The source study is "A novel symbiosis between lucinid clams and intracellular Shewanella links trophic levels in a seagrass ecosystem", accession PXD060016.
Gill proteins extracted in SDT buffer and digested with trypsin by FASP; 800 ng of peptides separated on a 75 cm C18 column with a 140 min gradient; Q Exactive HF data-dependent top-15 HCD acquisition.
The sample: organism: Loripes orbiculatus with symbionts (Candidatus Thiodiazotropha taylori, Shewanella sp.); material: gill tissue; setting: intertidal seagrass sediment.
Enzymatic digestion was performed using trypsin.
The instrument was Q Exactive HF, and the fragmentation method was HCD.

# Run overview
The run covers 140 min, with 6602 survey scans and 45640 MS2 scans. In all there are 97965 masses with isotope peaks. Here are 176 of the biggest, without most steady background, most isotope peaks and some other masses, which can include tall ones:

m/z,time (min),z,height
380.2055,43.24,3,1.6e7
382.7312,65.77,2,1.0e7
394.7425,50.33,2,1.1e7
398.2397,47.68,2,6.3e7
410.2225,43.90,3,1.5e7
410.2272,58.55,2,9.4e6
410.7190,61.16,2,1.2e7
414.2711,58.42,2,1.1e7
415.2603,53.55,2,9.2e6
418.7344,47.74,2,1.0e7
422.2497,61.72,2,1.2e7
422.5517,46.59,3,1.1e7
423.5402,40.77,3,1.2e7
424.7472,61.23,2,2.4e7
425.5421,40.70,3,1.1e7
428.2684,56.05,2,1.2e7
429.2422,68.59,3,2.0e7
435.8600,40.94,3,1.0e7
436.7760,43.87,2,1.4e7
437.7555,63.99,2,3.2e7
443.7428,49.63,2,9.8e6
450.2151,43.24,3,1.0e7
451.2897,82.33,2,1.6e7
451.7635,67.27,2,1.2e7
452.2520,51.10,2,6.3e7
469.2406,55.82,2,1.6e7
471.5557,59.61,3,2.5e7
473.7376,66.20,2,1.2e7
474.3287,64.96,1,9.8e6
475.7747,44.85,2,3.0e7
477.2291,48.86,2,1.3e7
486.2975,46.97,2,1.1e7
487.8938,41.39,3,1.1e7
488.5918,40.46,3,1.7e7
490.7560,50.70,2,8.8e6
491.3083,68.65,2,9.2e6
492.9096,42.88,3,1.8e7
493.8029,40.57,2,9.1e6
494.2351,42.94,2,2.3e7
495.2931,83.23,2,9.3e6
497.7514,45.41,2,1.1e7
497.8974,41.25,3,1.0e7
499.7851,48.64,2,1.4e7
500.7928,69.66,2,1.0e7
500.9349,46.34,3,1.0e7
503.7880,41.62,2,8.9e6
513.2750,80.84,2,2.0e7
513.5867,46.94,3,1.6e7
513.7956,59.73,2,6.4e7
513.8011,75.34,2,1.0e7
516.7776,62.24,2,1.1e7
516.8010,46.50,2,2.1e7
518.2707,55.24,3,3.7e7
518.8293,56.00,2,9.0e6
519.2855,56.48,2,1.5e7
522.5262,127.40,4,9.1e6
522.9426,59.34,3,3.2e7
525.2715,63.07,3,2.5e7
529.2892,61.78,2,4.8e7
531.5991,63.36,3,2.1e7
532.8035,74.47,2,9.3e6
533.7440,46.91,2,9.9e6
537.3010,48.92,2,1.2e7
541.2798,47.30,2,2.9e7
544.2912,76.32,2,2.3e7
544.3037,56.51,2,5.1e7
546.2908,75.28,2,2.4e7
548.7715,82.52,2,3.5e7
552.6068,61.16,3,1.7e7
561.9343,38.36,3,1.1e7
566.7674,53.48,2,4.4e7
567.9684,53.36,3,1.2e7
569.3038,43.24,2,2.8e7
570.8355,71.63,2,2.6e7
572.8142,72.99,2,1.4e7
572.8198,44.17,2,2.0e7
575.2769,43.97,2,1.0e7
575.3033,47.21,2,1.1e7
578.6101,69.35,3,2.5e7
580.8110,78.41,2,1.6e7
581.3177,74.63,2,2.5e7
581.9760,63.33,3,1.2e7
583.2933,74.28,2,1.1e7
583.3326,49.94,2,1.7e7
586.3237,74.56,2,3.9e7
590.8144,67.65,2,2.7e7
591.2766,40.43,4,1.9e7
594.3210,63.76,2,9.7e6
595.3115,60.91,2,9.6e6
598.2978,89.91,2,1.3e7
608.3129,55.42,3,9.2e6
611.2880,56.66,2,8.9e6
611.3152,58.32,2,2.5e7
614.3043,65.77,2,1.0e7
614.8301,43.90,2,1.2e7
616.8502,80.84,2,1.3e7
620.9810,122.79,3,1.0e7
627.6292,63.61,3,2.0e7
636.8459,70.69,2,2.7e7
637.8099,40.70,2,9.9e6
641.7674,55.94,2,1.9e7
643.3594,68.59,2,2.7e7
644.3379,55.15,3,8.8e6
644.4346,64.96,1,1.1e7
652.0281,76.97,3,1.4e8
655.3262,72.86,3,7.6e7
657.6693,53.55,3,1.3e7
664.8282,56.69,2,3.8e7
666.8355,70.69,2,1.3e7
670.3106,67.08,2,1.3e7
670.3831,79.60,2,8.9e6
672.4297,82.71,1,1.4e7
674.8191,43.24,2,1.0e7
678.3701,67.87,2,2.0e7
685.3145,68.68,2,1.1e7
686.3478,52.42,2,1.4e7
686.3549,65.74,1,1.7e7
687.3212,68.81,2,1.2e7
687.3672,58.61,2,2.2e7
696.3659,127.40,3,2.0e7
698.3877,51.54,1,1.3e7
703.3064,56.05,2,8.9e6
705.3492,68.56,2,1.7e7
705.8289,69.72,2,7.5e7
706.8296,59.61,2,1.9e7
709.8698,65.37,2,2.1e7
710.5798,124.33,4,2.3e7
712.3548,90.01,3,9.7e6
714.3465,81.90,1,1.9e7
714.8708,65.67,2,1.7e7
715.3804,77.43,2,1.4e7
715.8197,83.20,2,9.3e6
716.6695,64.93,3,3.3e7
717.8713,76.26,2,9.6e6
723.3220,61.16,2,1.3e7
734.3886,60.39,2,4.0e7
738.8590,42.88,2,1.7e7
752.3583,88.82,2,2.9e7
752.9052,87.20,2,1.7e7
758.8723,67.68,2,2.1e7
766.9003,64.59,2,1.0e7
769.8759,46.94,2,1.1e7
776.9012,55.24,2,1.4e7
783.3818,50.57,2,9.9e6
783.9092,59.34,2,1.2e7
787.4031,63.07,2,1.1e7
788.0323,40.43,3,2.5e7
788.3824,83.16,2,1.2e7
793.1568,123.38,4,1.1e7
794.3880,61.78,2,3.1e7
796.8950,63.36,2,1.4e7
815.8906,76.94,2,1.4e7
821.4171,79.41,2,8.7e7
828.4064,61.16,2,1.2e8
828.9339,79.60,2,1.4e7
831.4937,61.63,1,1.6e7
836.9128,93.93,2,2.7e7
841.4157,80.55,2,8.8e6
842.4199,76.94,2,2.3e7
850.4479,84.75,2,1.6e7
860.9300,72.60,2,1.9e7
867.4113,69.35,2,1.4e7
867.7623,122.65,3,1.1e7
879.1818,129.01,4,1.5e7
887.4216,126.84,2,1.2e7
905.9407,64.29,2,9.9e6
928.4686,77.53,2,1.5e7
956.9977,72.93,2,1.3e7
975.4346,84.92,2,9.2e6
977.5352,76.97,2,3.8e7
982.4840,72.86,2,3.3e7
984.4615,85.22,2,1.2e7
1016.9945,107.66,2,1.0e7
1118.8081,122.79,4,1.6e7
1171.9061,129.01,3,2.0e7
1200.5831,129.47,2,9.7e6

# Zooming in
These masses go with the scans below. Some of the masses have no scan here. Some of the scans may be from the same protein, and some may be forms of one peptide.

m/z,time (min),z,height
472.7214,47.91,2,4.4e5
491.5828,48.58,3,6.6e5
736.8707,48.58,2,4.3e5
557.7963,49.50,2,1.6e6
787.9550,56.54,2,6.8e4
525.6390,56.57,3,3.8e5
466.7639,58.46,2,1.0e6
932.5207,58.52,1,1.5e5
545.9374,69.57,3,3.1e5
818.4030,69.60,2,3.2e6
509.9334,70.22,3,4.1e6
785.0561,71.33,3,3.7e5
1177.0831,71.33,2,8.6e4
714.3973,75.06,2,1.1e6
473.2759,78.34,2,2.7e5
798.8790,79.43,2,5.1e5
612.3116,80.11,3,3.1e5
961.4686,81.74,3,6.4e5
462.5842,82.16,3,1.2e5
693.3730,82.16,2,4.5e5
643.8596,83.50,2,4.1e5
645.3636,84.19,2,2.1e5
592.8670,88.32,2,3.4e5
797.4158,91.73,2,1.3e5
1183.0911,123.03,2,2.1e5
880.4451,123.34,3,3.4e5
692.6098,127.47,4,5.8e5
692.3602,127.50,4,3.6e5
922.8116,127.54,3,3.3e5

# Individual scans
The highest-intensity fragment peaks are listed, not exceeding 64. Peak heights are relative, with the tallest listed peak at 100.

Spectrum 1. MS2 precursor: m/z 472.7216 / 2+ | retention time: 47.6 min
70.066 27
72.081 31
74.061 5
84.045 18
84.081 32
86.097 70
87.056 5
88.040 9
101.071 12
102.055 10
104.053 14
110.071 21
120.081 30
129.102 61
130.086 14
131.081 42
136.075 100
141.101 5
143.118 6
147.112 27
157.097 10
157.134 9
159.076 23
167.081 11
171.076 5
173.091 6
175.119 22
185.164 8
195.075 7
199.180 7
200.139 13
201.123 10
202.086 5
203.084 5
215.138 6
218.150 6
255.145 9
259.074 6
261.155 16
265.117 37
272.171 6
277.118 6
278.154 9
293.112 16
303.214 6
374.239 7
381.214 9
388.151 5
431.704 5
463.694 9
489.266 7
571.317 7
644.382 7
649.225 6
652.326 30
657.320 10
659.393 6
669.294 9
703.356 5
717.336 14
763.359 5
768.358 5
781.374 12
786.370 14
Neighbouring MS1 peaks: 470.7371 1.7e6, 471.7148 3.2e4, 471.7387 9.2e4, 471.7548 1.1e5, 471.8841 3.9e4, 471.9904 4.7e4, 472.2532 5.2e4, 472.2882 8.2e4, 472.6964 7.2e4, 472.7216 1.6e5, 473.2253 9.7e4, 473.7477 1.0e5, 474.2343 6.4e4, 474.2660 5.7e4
Candidate sequences: {"SAEFEYAK": 0.98}
What each peak is: {"84.05": "immonium E-H2O", "84.08": "immonium K-NH3", "102.06": "immonium E", "120.08": "immonium F", "129.10": "y1-H2O", "130.09": "y1-NH3", "131.08": "a2", "136.08": "immonium Y", "147.11": "y1", "159.08": "b2", "200.14": "y2-H2O", "201.12": "y2-NH3", "218.15": "y2", "381.21": "y3", "657.32": "y5", "768.36": "y6-H2O", "786.37": "y6"}

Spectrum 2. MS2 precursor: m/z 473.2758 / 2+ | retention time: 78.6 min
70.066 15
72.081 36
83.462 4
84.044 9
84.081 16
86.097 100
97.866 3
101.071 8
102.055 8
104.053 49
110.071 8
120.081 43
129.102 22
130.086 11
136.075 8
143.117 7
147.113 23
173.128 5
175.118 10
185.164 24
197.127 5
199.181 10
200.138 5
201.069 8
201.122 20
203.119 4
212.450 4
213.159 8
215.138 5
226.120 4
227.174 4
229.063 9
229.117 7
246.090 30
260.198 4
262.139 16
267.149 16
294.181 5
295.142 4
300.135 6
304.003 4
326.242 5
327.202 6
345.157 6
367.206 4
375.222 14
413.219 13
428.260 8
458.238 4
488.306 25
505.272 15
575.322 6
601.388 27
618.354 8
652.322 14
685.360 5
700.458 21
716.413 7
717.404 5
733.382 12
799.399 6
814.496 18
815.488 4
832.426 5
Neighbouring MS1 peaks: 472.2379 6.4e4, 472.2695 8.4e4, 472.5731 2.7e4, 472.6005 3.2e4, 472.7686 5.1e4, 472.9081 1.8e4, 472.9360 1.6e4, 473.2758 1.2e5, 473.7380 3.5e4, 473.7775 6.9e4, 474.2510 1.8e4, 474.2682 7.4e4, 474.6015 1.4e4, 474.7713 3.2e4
Candidate sequences: {"MNVILLDK": 0.99}
What each peak is: {"72.08": "immonium V", "84.08": "immonium K-NH3", "86.10": "immonium L/I", "104.05": "immonium M", "129.10": "y1-H2O", "130.09": "y1-NH3", "147.11": "y1", "185.16": "VI-CO internal", "199.18": "IL-CO internal", "201.12": "LD-CO internal", "213.16": "VI internal", "227.17": "IL internal", "229.06": "b2-NH3", "229.12": "LD internal", "246.09": "b2", "262.14": "y2", "326.24": "VIL internal", "327.20": "NVI internal", "345.16": "b3", "375.22": "y3", "458.24": "b4", "488.31": "y4", "601.39": "y5", "700.46": "y6", "814.50": "y7"}

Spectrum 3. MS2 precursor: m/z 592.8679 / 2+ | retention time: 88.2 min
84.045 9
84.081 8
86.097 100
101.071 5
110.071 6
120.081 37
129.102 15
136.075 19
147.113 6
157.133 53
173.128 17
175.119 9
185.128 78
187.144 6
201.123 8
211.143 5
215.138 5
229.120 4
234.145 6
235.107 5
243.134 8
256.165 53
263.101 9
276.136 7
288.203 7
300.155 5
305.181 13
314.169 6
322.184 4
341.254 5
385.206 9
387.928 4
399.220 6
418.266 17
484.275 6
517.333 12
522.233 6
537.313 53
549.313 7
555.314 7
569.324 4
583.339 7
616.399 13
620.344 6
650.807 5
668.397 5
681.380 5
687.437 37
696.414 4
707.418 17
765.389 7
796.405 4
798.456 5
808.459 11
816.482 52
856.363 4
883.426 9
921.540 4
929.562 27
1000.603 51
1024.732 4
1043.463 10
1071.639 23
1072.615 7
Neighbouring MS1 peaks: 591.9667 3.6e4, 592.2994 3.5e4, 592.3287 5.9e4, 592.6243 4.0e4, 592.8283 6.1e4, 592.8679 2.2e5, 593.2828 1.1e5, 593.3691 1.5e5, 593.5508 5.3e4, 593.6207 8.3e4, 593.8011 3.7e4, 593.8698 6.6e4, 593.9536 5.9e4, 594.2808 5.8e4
Candidate sequences: {"IAALEAVVIASK": 0.99}
What each peak is: {"84.05": "immonium E-H2O", "84.08": "immonium K-NH3", "86.10": "immonium L/I", "129.10": "y1-H2O", "147.11": "y1", "157.13": "a2", "185.13": "b2", "215.14": "LE-CO internal", "234.15": "y2", "243.13": "LE internal", "256.17": "b3", "300.16": "EAV internal", "305.18": "y3", "314.17": "ALE internal", "385.21": "AALE internal", "399.22": "EAVV internal", "418.27": "y4", "517.33": "y5", "569.32": "b6", "616.40": "y6", "668.40": "b7", "687.44": "y7", "816.48": "y8", "929.56": "y9", "1000.60": "y10", "1071.64": "y11"}

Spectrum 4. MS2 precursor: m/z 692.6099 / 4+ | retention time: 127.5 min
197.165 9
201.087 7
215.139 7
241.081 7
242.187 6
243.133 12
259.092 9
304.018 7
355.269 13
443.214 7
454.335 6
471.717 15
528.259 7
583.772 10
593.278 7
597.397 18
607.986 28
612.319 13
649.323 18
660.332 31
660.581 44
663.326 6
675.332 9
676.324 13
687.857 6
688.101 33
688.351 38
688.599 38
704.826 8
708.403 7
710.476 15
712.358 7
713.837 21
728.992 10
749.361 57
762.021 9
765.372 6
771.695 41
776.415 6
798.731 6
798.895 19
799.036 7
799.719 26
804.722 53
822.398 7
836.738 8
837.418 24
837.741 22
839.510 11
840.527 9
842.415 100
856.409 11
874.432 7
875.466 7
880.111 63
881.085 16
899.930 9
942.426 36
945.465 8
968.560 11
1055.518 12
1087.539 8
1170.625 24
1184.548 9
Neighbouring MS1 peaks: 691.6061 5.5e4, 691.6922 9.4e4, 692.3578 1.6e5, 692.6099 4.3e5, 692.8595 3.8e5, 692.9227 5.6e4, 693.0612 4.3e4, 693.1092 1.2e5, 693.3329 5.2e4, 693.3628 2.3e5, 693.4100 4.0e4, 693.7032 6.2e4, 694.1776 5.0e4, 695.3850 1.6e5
Candidate sequences: {"KLIELLEESDVAEIEIHEGEESVR at M+1": 0.99}
What each peak is: {"201.09": "AE internal", "215.14": "IE-CO internal", "241.08": "EE-H2O internal", "242.19": "b2", "243.13": "IE internal", "259.09": "EE internal", "355.27": "b3", "443.21": "AEIE internal", "471.72": "y8++", "528.26": "y9++", "583.77": "y10-H2O++", "597.40": "b5", "649.32": "y11++", "660.33": "y23++++", "660.58": "y23++++ M+1", "676.32": "y6", "687.86": "precursor-H2O++++", "688.10": "precursor-NH3++++", "688.35": "precursor-NH3++++ M+1", "688.60": "precursor-NH3++++ M+2", "704.83": "y12-H2O++", "710.48": "b6", "713.84": "y12++", "749.36": "y13++", "798.90": "y14++", "804.72": "y21+++", "839.51": "b7", "842.42": "y22+++", "856.41": "y15++", "880.11": "y23+++", "899.93": "y16++", "942.43": "y8", "968.56": "b8", "1055.52": "y9", "1170.63": "b10", "1184.55": "y10"}

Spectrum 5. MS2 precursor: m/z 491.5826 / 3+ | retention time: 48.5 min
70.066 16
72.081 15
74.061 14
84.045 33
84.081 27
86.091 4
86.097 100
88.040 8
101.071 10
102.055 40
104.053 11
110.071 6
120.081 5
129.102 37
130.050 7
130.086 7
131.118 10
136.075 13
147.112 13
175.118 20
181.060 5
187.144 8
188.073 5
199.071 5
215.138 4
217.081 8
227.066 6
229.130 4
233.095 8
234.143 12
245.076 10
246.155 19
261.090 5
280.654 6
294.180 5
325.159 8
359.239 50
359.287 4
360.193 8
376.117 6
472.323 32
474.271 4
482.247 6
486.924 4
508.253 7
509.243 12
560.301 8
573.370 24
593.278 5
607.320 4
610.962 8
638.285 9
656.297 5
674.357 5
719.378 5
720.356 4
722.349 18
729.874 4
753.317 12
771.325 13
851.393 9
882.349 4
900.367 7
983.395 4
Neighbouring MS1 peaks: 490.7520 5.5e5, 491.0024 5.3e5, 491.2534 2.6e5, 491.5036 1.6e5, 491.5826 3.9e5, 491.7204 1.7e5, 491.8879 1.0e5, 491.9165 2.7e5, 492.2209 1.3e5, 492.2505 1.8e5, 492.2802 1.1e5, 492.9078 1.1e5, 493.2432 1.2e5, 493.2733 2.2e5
Candidate sequences: {"EGRPSEDETLIAR": 0.99}
What each peak is: {"70.07": "immonium P", "74.06": "immonium T", "84.05": "immonium E-H2O", "86.10": "immonium L/I", "88.04": "immonium D", "102.06": "a1", "175.12": "y1", "187.14": "TL-CO internal", "199.07": "SE-H2O internal", "215.14": "TL internal", "217.08": "SE internal", "227.07": "ED-H2O internal", "229.13": "y2-NH3", "245.08": "ED internal", "246.16": "y2", "325.16": "b3-H2O", "359.24": "y3", "472.32": "y4", "508.25": "y9-H2O++", "509.24": "b5-H2O", "573.37": "y5", "638.29": "b6-H2O", "656.30": "b6", "753.32": "b7-H2O", "771.33": "b7", "882.35": "b8-H2O", "900.37": "b8", "983.40": "b9-H2O"}

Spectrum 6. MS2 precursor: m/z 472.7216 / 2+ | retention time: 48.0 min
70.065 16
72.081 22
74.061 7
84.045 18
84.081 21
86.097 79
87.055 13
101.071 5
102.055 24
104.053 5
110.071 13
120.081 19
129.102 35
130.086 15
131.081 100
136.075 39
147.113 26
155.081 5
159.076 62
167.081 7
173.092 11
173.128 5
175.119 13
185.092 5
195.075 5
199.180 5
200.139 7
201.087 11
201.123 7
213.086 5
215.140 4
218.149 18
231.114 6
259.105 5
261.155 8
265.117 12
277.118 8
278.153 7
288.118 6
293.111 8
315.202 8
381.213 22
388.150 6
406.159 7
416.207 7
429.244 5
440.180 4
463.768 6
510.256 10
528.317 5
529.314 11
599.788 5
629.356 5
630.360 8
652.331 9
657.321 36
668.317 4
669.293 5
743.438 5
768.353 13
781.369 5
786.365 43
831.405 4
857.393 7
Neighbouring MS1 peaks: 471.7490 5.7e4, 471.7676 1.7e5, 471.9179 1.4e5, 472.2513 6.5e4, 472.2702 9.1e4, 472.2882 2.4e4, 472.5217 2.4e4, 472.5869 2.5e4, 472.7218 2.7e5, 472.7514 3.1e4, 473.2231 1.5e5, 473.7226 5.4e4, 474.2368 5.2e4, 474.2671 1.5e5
The same precursor as scan 1 and at about the same time. Shared peaks include scan 1's b2, y1, y2, y3, y5 and y6.
Candidate sequences: {"SAEFEYAK": 0.99}
What each peak is: {"84.05": "immonium E-H2O", "84.08": "immonium K-NH3", "102.06": "immonium E", "120.08": "immonium F", "129.10": "y1-H2O", "130.09": "y1-NH3", "131.08": "a2", "136.08": "immonium Y", "147.11": "y1", "159.08": "b2", "173.09": "AE-CO internal", "200.14": "y2-H2O", "201.09": "AE internal", "201.12": "y2-NH3", "218.15": "y2", "259.11": "EF-H2O internal", "265.12": "EY-CO internal", "277.12": "EF internal", "288.12": "b3", "293.11": "EY internal", "381.21": "y3", "388.15": "EFE-H2O internal", "406.16": "EFE internal", "440.18": "FEY internal", "510.26": "y4", "657.32": "y5", "768.35": "y6-H2O", "786.37": "y6", "857.39": "y7"}

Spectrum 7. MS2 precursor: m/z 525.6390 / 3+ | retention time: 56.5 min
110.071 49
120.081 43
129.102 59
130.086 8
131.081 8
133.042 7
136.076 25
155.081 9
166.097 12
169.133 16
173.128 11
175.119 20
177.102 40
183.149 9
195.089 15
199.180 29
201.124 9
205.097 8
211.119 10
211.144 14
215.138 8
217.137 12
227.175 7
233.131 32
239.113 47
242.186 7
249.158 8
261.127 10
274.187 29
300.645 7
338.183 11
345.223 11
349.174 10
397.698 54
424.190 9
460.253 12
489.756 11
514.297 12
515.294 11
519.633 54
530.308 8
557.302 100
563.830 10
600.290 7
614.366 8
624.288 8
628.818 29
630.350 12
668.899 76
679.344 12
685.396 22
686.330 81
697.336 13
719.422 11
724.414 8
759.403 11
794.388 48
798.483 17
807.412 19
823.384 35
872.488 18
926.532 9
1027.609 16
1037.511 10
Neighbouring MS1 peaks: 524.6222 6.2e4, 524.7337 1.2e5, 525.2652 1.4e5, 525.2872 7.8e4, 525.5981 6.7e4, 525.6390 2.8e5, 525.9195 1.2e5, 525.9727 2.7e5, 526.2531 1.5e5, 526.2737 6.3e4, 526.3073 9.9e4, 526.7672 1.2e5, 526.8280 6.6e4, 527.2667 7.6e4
Candidate sequences: {"HTPLVTQLKPGEVR": 0.99}
What each peak is: {"110.07": "immonium H", "175.12": "y1", "211.12": "a2", "239.11": "b2", "274.19": "y2", "460.25": "y4", "514.30": "y9++", "519.63": "precursor-H2O+++", "530.31": "b5-H2O", "557.30": "y5", "563.83": "y10++", "668.90": "y12++", "685.40": "y6", "719.42": "y13++", "798.48": "y7", "872.49": "b8-H2O", "926.53": "y8"}

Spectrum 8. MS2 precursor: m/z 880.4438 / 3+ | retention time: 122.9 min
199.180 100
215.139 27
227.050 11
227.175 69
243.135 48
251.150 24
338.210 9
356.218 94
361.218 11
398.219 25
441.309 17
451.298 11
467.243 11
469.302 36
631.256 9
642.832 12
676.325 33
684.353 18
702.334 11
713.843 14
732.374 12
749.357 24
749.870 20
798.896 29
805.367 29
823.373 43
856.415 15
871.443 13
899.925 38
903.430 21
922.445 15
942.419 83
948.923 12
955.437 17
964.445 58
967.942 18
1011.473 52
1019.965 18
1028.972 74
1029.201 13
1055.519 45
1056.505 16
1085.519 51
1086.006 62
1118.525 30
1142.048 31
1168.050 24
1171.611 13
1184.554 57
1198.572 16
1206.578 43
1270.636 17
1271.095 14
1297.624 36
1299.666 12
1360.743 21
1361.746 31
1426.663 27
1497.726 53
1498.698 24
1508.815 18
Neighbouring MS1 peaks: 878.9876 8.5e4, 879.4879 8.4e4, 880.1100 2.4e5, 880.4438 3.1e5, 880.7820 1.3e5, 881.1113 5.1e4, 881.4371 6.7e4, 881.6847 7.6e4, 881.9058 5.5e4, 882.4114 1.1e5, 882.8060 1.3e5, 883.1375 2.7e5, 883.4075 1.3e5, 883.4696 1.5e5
Candidate sequences: {"LIELLEESDVAEIEIHEGEESVR at M+1": 0.99}
What each peak is: {"199.18": "a2", "215.14": "IE-CO internal", "227.18": "b2", "243.14": "IE internal", "251.15": "IH internal", "338.21": "b3-H2O", "356.22": "b3", "361.22": "y3", "441.31": "a4", "451.30": "b4-H2O", "469.30": "b4", "676.33": "y6", "713.84": "y12++", "749.36": "y13++", "798.90": "y14++", "805.37": "y7", "856.42": "y15++", "899.93": "y16++", "942.42": "y8", "955.44": "y17-H2O++", "964.45": "y17++", "1019.97": "y18-H2O++", "1028.97": "y18++", "1055.52": "y9", "1085.52": "y19++", "1142.05": "y20++", "1184.55": "y10", "1206.58": "y21++", "1297.62": "y11", "1426.66": "y12", "1497.73": "y13"}

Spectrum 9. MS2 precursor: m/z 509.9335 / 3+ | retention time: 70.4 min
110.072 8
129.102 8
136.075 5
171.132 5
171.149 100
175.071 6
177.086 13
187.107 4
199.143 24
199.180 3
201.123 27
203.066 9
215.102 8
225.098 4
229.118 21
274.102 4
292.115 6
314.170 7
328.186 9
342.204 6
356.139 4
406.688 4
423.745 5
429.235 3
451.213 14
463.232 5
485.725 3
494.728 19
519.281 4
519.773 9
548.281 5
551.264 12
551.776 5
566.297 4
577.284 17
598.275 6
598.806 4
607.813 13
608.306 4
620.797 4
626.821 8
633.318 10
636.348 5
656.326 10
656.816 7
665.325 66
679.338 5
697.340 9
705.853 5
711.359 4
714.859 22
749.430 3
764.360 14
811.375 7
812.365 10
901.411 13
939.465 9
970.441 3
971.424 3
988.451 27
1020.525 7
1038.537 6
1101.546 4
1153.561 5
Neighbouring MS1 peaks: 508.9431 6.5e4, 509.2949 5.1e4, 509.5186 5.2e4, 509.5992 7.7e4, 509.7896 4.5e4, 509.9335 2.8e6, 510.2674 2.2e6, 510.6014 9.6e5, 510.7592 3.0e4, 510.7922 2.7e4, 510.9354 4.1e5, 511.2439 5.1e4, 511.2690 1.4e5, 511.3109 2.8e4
Candidate sequences: unidentified

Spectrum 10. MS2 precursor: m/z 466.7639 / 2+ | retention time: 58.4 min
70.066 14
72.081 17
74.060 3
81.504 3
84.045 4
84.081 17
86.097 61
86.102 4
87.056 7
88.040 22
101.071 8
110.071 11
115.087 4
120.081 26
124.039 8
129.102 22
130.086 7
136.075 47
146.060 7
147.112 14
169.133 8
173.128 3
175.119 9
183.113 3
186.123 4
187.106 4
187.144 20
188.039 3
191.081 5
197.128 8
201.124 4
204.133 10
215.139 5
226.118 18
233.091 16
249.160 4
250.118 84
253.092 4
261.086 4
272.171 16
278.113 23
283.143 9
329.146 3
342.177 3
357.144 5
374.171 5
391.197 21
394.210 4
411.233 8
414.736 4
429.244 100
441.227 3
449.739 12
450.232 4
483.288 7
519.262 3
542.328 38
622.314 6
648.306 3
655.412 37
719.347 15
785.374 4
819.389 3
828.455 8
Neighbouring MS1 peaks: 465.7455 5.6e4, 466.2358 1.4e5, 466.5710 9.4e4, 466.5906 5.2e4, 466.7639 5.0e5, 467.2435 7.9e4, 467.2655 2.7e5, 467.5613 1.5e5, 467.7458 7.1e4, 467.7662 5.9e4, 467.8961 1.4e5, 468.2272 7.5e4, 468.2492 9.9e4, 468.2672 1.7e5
Candidate sequences: {"NYLLPQGK": 0.98}
What each peak is: {"70.07": "immonium P", "84.05": "immonium Q-NH3", "84.08": "immonium K-NH3", "86.10": "immonium L/I", "87.06": "a1", "101.07": "immonium Q", "129.10": "y1-H2O", "130.09": "y1-NH3", "136.08": "immonium Y", "147.11": "y1", "186.12": "y2-H2O", "187.11": "y2-NH3", "204.13": "y2", "226.12": "PQ internal", "250.12": "a2", "261.09": "b2-NH3", "278.11": "b2", "374.17": "b3-NH3", "391.20": "b3", "411.23": "y4-H2O", "429.24": "y4", "542.33": "y5", "655.41": "y6"}

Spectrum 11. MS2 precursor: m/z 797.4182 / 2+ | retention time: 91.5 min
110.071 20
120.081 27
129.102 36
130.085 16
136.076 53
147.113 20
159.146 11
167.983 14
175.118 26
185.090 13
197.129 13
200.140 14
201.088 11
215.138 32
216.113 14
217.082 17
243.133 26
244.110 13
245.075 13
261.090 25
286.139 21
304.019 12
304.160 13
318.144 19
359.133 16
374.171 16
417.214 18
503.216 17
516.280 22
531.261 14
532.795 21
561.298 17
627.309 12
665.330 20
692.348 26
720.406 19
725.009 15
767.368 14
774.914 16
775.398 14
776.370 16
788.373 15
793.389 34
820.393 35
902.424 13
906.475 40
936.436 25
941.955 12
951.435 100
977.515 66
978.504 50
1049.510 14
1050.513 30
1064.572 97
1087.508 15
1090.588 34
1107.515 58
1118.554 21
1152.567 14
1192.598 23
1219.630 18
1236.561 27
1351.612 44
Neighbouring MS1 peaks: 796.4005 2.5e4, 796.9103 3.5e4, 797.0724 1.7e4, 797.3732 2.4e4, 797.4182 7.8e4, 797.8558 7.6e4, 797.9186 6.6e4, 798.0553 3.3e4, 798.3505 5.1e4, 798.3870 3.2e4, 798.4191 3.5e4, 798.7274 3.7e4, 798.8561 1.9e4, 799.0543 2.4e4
Candidate sequences: {"EIMEIALQQAYGAR at M+1": 0.90}
What each peak is: {"136.08": "immonium Y", "175.12": "y1", "215.14": "a2", "243.13": "b2", "374.17": "b3", "503.22": "b4", "665.33": "y6", "776.37": "y7-NH3", "793.39": "y7", "906.48": "y8", "977.52": "y9", "1090.59": "y10", "1219.63": "y11"}

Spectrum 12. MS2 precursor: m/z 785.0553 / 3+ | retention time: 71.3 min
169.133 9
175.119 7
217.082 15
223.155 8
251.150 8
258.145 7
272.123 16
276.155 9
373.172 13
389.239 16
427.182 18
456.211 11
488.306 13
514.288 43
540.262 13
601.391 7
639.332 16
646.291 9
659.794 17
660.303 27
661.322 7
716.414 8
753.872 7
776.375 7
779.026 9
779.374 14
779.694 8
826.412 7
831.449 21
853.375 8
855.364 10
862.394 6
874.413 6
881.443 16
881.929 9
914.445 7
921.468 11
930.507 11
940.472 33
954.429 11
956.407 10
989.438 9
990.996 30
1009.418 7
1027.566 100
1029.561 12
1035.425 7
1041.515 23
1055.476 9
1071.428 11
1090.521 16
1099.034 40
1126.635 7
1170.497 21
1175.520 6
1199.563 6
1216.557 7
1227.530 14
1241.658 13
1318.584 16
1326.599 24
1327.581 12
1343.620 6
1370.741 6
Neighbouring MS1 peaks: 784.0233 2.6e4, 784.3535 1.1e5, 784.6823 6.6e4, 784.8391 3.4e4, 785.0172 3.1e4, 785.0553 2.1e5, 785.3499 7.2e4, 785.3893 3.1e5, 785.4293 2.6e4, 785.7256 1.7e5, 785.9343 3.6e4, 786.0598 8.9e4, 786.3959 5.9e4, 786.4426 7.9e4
Candidate sequences: {"GVDTTTQSGHQDVPVDDIVIEK": 0.99}
What each peak is: {"217.08": "DT internal", "258.15": "y2-H2O", "272.12": "b3", "276.16": "y2", "373.17": "b4", "389.24": "y3", "427.18": "PVDD internal", "456.21": "b5-H2O", "488.31": "y4", "514.29": "y9++", "540.26": "PVDDI internal", "601.39": "y5", "639.33": "PVDDIV internal", "716.41": "y6", "779.37": "precursor-NH3+++", "831.45": "y7", "881.44": "y16-NH3++", "930.51": "y8", "940.47": "y17++", "991.00": "y18++", "1027.57": "y9", "1041.52": "y19++", "1090.52": "y20-NH3++", "1099.03": "y20++", "1126.64": "y10", "1227.53": "b12", "1241.66": "y11", "1326.60": "b13"}

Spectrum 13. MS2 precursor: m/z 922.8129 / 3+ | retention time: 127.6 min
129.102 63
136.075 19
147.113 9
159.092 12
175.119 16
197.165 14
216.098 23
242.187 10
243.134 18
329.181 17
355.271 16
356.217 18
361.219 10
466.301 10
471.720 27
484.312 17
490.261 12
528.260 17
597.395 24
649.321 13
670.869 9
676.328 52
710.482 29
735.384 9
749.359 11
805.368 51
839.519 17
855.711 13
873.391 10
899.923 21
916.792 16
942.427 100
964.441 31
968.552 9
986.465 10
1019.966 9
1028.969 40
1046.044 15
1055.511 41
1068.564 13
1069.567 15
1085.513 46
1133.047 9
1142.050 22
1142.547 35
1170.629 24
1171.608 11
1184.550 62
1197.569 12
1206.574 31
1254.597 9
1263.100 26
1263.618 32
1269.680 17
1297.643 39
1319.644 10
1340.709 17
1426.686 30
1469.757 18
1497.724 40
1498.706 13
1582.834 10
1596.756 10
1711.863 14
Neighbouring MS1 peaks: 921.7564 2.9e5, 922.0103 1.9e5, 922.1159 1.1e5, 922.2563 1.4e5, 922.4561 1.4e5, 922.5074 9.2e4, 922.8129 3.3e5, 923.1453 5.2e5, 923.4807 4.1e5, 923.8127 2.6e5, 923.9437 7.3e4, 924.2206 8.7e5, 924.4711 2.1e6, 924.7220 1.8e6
Candidate sequences: {"KLIELLEESDVAEIEIHEGEESVR": 0.90}
What each peak is: {"175.12": "y1", "242.19": "b2", "243.13": "IE internal", "355.27": "b3", "356.22": "LIE internal", "361.22": "y3", "466.30": "b4-H2O", "471.72": "y8++", "484.31": "b4", "490.26": "y4", "528.26": "y9++", "597.40": "b5", "649.32": "y11++", "670.87": "b12++", "676.33": "y6", "710.48": "b6", "735.38": "b13++", "749.36": "y13++", "805.37": "y7", "839.52": "b7", "899.92": "y16++", "916.79": "precursor-H2O+++", "942.43": "y8", "964.44": "y17++", "968.55": "b8", "1019.97": "y18-H2O++", "1028.97": "y18++", "1046.04": "b18++", "1055.51": "y9", "1085.51": "y19++", "1133.05": "y20-H2O++", "1142.05": "y20++", "1142.55": "y20++ M+1", "1170.63": "b10", "1184.55": "y10", "1197.57": "y21-H2O++", "1206.57": "y21++", "1254.60": "y22-NH3++", "1263.10": "y22++", "1269.68": "b11", "1297.64": "y11", "1319.64": "y23++", "1340.71": "b12", "1426.69": "y12", "1469.76": "b13", "1497.72": "y13", "1582.83": "b14"}

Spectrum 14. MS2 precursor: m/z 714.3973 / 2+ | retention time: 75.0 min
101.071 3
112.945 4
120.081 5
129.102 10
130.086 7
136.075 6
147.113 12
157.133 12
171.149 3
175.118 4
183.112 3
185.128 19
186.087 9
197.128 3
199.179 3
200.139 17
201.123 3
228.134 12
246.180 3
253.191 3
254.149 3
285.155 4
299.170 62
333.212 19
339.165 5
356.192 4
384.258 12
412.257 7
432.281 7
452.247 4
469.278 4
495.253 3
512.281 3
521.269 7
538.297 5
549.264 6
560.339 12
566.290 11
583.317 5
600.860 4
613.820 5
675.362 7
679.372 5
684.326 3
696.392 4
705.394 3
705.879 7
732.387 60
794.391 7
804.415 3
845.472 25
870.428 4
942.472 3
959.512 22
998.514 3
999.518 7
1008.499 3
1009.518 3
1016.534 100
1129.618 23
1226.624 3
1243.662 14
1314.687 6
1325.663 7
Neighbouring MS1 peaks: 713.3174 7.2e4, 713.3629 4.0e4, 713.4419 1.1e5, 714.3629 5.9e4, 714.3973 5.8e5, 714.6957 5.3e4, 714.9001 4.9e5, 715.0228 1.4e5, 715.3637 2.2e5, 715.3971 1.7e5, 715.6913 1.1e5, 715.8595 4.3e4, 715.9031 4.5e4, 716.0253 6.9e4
Candidate sequences: {"IANLGNLGDQVSVK": 0.99}
What each peak is: {"101.07": "immonium Q", "129.10": "y1-H2O", "130.09": "y1-NH3", "147.11": "y1", "157.13": "a2", "185.13": "b2", "186.09": "AN internal", "200.14": "NL-CO internal", "228.13": "NL internal", "246.18": "y2", "285.16": "NLG internal", "299.17": "b3", "333.21": "y3", "356.19": "ANLG internal", "384.26": "a4", "412.26": "b4", "432.28": "y4", "452.25": "b5-NH3", "469.28": "b5", "560.34": "y5", "566.29": "b6-NH3", "583.32": "b6", "613.82": "y12-NH3++", "675.36": "y6", "679.37": "b7-NH3", "705.39": "precursor-H2O++", "705.88": "precursor-NH3++", "732.39": "y7", "845.47": "y8", "959.51": "y9", "1016.53": "y10", "1129.62": "y11", "1226.62": "y12-NH3", "1243.66": "y12", "1314.69": "y13"}

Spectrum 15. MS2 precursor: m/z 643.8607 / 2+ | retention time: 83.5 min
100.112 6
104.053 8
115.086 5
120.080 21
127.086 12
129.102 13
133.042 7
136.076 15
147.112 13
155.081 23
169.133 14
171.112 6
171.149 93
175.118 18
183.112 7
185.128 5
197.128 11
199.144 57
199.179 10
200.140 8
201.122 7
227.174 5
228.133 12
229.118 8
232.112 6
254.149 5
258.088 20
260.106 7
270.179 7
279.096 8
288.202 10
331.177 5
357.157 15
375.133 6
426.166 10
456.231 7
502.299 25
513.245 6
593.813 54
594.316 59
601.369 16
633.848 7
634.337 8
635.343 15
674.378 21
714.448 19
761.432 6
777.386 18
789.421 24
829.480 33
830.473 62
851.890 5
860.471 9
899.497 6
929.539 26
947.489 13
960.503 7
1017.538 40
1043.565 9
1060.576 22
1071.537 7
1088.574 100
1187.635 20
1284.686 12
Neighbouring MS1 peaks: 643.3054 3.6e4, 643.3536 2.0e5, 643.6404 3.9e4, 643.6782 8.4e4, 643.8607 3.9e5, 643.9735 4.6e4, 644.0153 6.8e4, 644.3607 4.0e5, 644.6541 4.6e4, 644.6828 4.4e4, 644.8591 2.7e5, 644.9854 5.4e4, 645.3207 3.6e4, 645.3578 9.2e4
Candidate sequences: {"VVAGMDLVNQIK": 0.99}
What each peak is: {"104.05": "immonium M", "129.10": "y1-H2O", "147.11": "y1", "171.11": "VA internal", "171.15": "a2", "199.14": "b2", "201.12": "DL-CO internal", "228.13": "VAG internal", "229.12": "DL internal", "260.11": "AGM internal", "270.18": "b3", "375.13": "AGMD internal", "502.30": "y4", "594.32": "y11++", "601.37": "y5", "635.34": "precursor-NH3++", "714.45": "y6", "829.48": "y7", "960.50": "y8", "1017.54": "y9", "1071.54": "y10-NH3", "1088.57": "y10", "1187.64": "y11"}

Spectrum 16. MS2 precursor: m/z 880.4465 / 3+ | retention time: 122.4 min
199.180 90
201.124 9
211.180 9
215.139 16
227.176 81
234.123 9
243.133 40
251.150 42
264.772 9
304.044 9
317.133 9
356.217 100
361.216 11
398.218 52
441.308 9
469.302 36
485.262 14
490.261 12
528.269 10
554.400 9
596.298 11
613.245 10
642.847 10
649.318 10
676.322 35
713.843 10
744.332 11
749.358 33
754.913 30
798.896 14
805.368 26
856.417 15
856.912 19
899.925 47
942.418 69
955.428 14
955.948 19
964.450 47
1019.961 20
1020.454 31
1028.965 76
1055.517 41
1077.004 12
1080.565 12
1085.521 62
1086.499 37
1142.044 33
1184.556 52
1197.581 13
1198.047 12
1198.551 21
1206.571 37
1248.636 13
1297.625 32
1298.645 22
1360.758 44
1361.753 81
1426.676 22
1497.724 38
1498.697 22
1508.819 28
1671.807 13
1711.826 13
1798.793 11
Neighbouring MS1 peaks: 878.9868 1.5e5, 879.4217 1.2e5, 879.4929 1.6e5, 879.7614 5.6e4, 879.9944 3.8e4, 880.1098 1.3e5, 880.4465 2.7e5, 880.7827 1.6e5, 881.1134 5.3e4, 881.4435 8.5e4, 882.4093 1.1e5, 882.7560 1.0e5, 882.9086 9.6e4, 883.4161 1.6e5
Candidate sequences: {"LIELLEESDVAEIEIHEGEESVR at M+1": 0.99}
What each peak is: {"199.18": "a2", "215.14": "IE-CO internal", "227.18": "b2", "243.13": "IE internal", "251.15": "IH internal", "356.22": "b3", "361.22": "y3", "441.31": "a4", "469.30": "b4", "485.26": "ELLE internal", "490.26": "y4", "528.27": "y9++", "649.32": "y11++", "676.32": "y6", "713.84": "y12++", "749.36": "y13++", "798.90": "y14++", "805.37": "y7", "856.42": "y15++", "856.91": "y15++ M+1", "899.93": "y16++", "942.42": "y8", "955.43": "y17-H2O++", "955.95": "y17-NH3++", "964.45": "y17++", "1019.96": "y18-H2O++", "1020.45": "y18-NH3++", "1028.97": "y18++", "1055.52": "y9", "1077.00": "y19-NH3++", "1085.52": "y19++", "1142.04": "y20++", "1184.56": "y10", "1197.58": "y21-H2O++", "1198.05": "y21-NH3++", "1198.55": "y21-NH3++ M+1", "1206.57": "y21++", "1297.63": "y11", "1426.68": "y12", "1497.72": "y13", "1711.83": "y15"}

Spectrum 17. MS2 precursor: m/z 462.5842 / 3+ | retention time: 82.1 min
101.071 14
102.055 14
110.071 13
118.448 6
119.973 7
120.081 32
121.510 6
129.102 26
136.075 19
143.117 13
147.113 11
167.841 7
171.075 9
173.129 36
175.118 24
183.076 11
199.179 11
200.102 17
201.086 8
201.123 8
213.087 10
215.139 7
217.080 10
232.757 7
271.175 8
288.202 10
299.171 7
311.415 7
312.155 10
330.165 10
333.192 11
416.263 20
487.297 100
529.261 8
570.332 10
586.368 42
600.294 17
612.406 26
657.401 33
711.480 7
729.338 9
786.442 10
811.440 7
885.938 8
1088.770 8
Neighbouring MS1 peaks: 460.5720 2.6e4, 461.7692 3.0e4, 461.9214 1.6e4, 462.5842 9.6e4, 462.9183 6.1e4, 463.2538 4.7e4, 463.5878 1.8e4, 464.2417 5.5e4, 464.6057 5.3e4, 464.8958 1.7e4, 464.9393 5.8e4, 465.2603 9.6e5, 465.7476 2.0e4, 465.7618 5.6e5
Candidate sequences: {"AQSELAEAVAQLR": 0.99}
What each peak is: {"101.07": "immonium Q", "102.06": "immonium E", "175.12": "y1", "183.08": "b2-NH3", "200.10": "b2", "201.09": "AE internal", "217.08": "SE internal", "271.18": "y2-NH3", "288.20": "y2", "299.17": "VAQ internal", "312.16": "SEL-H2O internal", "330.17": "SEL internal", "416.26": "y3", "487.30": "y4", "529.26": "b5", "586.37": "y5", "600.29": "b6", "657.40": "y6", "729.34": "b7", "786.44": "y7"}

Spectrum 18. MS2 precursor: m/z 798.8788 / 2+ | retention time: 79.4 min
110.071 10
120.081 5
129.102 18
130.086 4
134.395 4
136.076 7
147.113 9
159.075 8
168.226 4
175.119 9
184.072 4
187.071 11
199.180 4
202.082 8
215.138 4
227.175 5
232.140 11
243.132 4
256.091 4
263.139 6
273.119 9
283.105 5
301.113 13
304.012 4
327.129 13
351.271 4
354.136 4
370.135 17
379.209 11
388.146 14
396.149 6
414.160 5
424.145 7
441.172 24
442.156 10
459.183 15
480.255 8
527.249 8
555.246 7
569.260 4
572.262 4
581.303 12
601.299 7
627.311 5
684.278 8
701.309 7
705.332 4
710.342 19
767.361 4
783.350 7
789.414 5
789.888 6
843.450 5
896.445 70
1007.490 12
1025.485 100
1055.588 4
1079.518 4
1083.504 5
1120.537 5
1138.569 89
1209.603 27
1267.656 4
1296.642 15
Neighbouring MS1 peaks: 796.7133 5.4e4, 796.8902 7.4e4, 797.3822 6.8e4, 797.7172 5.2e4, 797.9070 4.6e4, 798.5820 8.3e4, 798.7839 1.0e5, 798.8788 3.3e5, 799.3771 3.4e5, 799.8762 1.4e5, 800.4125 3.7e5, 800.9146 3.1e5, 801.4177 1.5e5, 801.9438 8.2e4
Candidate sequences: {"DANSALEVSETTFGR": 0.99}
What each peak is: {"120.08": "immonium F", "159.08": "a2", "175.12": "y1", "184.07": "NS-H2O internal", "187.07": "b2", "202.08": "NS internal", "215.14": "LE-CO internal", "232.14": "y2", "243.13": "LE internal", "273.12": "a3", "283.11": "b3-H2O", "301.11": "b3", "370.14": "b4-H2O", "379.21": "y3", "388.15": "b4", "441.17": "b5-H2O", "442.16": "b5-NH3", "459.18": "b5", "480.26": "y4", "555.25": "b6-NH3", "572.26": "b6", "581.30": "y5", "684.28": "b7-NH3", "701.31": "b7", "710.34": "y6", "783.35": "b8-NH3", "896.45": "y8", "1025.49": "y9", "1138.57": "y10", "1209.60": "y11", "1296.64": "y12"}

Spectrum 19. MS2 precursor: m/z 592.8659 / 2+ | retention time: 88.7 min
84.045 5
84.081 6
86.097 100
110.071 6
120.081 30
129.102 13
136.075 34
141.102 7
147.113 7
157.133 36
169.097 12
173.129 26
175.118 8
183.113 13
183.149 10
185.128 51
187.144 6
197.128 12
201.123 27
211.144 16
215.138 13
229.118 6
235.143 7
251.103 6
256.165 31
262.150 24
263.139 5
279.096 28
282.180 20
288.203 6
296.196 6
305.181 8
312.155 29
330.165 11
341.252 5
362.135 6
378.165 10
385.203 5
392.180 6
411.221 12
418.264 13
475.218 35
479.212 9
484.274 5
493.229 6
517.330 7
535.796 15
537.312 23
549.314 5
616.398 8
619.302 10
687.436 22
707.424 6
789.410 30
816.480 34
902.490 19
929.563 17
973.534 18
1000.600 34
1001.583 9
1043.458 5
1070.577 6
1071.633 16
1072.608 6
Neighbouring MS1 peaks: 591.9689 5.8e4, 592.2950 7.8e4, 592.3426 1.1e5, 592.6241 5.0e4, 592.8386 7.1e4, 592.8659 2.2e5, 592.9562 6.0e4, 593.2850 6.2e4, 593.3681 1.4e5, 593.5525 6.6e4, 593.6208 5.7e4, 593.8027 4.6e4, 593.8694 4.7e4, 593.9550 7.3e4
The same precursor as scan 3 and at about the same time. Shared peaks include that scan's y4, y5, y6, y7, y8, y9, y10 and y11.
Candidate sequences: {"IAALEAVVIASK": 0.99}
What each peak is: {"84.05": "immonium E-H2O", "84.08": "immonium K-NH3", "86.10": "immonium L/I", "129.10": "y1-H2O", "147.11": "y1", "157.13": "a2", "185.13": "b2", "256.17": "b3", "305.18": "y3", "418.26": "y4", "517.33": "y5", "616.40": "y6", "687.44": "y7", "816.48": "y8", "929.56": "y9", "1000.60": "y10", "1071.63": "y11"}

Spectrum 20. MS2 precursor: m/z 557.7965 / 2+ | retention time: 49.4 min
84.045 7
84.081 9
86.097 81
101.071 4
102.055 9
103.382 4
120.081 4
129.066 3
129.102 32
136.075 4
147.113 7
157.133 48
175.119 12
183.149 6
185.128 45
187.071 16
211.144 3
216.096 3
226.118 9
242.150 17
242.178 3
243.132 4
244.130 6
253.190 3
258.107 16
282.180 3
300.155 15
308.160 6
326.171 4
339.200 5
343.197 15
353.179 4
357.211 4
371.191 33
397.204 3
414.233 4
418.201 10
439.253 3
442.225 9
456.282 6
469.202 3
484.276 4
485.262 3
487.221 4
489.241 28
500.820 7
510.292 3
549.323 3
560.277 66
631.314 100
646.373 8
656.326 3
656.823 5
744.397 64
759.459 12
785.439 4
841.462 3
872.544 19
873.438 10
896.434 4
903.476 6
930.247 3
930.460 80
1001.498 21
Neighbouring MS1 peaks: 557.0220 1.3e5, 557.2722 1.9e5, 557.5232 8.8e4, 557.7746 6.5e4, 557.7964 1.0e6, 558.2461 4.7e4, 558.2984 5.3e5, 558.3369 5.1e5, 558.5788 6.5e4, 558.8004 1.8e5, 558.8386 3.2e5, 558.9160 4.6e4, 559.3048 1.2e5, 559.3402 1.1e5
Candidate sequences: {"IAADLAAANQ(+0.98)R": 0.60, "IAADLAAAN(+0.98)QR": 0.40}
What each peak is, assuming the first: {"86.10": "immonium L/I", "157.13": "a2", "175.12": "y1", "185.13": "b2", "187.07": "AD internal", "258.11": "AAD internal", "300.16": "ADL internal", "343.20": "a4", "353.18": "b4-H2O", "371.19": "b4", "418.20": "y3", "456.28": "a5", "484.28": "b5", "489.24": "y4", "560.28": "y5", "631.31": "y6", "744.40": "y7", "930.46": "y9", "1001.50": "y10"}

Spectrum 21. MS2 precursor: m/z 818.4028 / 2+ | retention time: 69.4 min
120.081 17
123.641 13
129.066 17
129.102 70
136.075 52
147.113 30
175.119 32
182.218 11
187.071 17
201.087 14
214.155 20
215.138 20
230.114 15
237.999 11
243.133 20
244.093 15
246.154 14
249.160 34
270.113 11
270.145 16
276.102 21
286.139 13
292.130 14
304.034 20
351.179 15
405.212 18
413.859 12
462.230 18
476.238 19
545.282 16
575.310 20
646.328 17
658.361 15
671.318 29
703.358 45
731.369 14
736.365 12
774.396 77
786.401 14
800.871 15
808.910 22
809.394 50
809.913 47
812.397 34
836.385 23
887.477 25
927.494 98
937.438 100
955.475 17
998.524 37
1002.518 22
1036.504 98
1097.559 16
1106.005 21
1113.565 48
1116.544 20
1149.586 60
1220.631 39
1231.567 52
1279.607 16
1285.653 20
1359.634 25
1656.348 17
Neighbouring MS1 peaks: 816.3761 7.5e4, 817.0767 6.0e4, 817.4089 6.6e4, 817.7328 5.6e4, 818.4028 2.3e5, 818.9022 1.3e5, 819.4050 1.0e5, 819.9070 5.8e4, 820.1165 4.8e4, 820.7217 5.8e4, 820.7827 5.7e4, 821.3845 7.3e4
Candidate sequences: {"GETQALVTC(+57.02)TLGTER": 0.99}
What each peak is: {"175.12": "y1", "187.07": "b2", "270.11": "b3-H2O", "405.21": "y3", "462.23": "y4", "575.31": "y5", "658.36": "y6-H2O", "809.39": "precursor-H2O++", "836.39": "y7", "937.44": "y8", "1036.50": "y9", "1149.59": "y10", "1220.63": "y11"}

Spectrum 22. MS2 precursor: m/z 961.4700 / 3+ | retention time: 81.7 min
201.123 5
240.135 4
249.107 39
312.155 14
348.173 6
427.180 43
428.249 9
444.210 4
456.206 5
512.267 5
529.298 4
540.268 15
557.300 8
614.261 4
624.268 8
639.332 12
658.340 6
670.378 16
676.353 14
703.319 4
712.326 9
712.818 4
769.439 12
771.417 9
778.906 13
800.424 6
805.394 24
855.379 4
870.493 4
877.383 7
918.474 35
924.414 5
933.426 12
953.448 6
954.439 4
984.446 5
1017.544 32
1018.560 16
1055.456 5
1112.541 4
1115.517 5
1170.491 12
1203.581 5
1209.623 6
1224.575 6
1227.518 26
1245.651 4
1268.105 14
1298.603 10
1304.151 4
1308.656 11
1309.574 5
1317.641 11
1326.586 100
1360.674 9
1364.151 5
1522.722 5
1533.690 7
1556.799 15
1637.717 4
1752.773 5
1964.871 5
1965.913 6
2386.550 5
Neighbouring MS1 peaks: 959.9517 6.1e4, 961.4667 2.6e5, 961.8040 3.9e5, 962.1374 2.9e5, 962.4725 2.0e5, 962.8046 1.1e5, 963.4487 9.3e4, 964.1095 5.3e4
Relative to scan 12, the neutral mass is about 529.24 Da heavier. Shared peaks include scan 12's b12 and b13. Shifted by that mass: that scan's y2 to 805.39 (y7 here), y3 to 918.47 (y8 here), y4 to 1017.54 (y9 here), y6 to 1245.65 (y11 here), y7 to 1360.67 (y12 here).
Candidate sequences: {"GVDTTTQSGHQDVPVDDIVIEKAEVTE": 0.99}
What each peak is: {"201.12": "VT internal", "249.11": "y2", "312.16": "DVP internal", "348.17": "y3", "427.18": "PVDD internal", "428.25": "KAEV internal", "456.21": "b5-H2O", "557.30": "y10-NH3++", "614.26": "b12++", "639.33": "PVDDIV internal", "658.34": "y6-H2O", "676.35": "y6", "703.32": "b7", "712.33": "b14++", "778.91": "y14++", "805.39": "y7", "918.47": "y8", "924.41": "b18-H2O++", "933.43": "b18++", "984.45": "b10", "1017.54": "y9", "1203.58": "b23++", "1227.52": "b12", "1245.65": "y11", "1268.11": "b24++", "1308.66": "b25-H2O++", "1309.57": "b13-NH3", "1317.64": "b25++", "1326.59": "b13", "1360.67": "y12", "1522.72": "b15", "1556.80": "y14", "1637.72": "b16", "1752.77": "b17"}

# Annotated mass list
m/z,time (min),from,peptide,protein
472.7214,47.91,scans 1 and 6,SAEFEYAK,atpC
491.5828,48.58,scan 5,EGRPSEDETLIAR,pnp
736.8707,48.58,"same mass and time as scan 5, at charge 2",EGRPSEDETLIAR,pnp
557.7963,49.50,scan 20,IAADLAAANQ(+0.98)R (site uncertain),rplI
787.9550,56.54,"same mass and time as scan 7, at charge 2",HTPLVTQLKPGEVR,atpC
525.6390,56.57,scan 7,HTPLVTQLKPGEVR,atpC
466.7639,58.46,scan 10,NYLLPQGK,rplI
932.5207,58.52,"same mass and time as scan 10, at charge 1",NYLLPQGK,rplI
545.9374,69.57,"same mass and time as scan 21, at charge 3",GETQALVTC(+57.02)TLGTER,pnp
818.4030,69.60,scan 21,GETQALVTC(+57.02)TLGTER,pnp
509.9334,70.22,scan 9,no label,-
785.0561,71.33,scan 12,GVDTTTQSGHQDVPVDDIVIEK,Peptidyl-prolyl cis-trans isomerase (A0A9E4N3R1)
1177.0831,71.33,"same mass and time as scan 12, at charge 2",GVDTTTQSGHQDVPVDDIVIEK,Peptidyl-prolyl cis-trans isomerase (A0A9E4N3R1)
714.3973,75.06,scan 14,IANLGNLGDQVSVK,a variant or close relative of rplI
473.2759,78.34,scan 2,MNVILLDK,rplI
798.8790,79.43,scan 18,DANSALEVSETTFGR,-
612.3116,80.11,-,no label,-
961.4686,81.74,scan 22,GVDTTTQSGHQDVPVDDIVIEKAEVTE,Peptidyl-prolyl cis-trans isomerase (A0A9E4N3R1)
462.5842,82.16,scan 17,AQSELAEAVAQLR,atpC
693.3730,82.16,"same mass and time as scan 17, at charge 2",AQSELAEAVAQLR,atpC
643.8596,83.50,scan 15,VVAGMDLVNQIK,Peptidyl-prolyl cis-trans isomerase (A0A9E4N3R1)
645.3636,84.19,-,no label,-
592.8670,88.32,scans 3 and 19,IAALEAVVIASK,rplI
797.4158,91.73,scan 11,EIMEIALQQAYGAR at M+1,pnp
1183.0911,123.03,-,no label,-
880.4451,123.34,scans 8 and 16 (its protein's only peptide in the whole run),LIELLEESDVAEIEIHEGEESVR at M+1,accB (rests on one peptide)
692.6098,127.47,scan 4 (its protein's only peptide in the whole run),KLIELLEESDVAEIEIHEGEESVR at M+1,accB (rests on one peptide)
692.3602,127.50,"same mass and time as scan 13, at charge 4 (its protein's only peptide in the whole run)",KLIELLEESDVAEIEIHEGEESVR,accB (rests on one peptide)
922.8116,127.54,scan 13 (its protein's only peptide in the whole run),KLIELLEESDVAEIEIHEGEESVR,accB (rests on one peptide)

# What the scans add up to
- Scans 1, 6, 7 and 17: 3 peptides of ATP synthase epsilon chain (atpC, A0A9E4T3Q9, Candidatus Thiodiazotropha). These scans cover residues 39-52 and 111-131 of its 142 residues.
- Scans 2, 3, 10, 14, 19 and 20: 5 peptides of Large ribosomal subunit protein bL9 (rplI, A0A073KL73, Shewanella xiamenensis) or of its close relatives.
- Scans 4, 8, 13 and 16: 2 peptides of Biotin carboxyl carrier protein of acetyl-CoA carboxylase (accB, A0A9E4NL01, Candidatus Thiodiazotropha). These scans cover residues 8-31 of its 156 residues.
- Scans 5, 11 and 21: 3 peptides of Polyribonucleotide nucleotidyltransferase (pnp, A0A2T3GZL4, Shewanella algae). These scans cover residues 80-92, 345-359 and 516-529 of its 700 residues.
- Scans 12, 15 and 22: 3 peptides of Peptidyl-prolyl cis-trans isomerase (JAZ07_10270, A0A9E4N3R1, Candidatus Thiodiazotropha). These scans cover residues 124-162 of its 162 residues.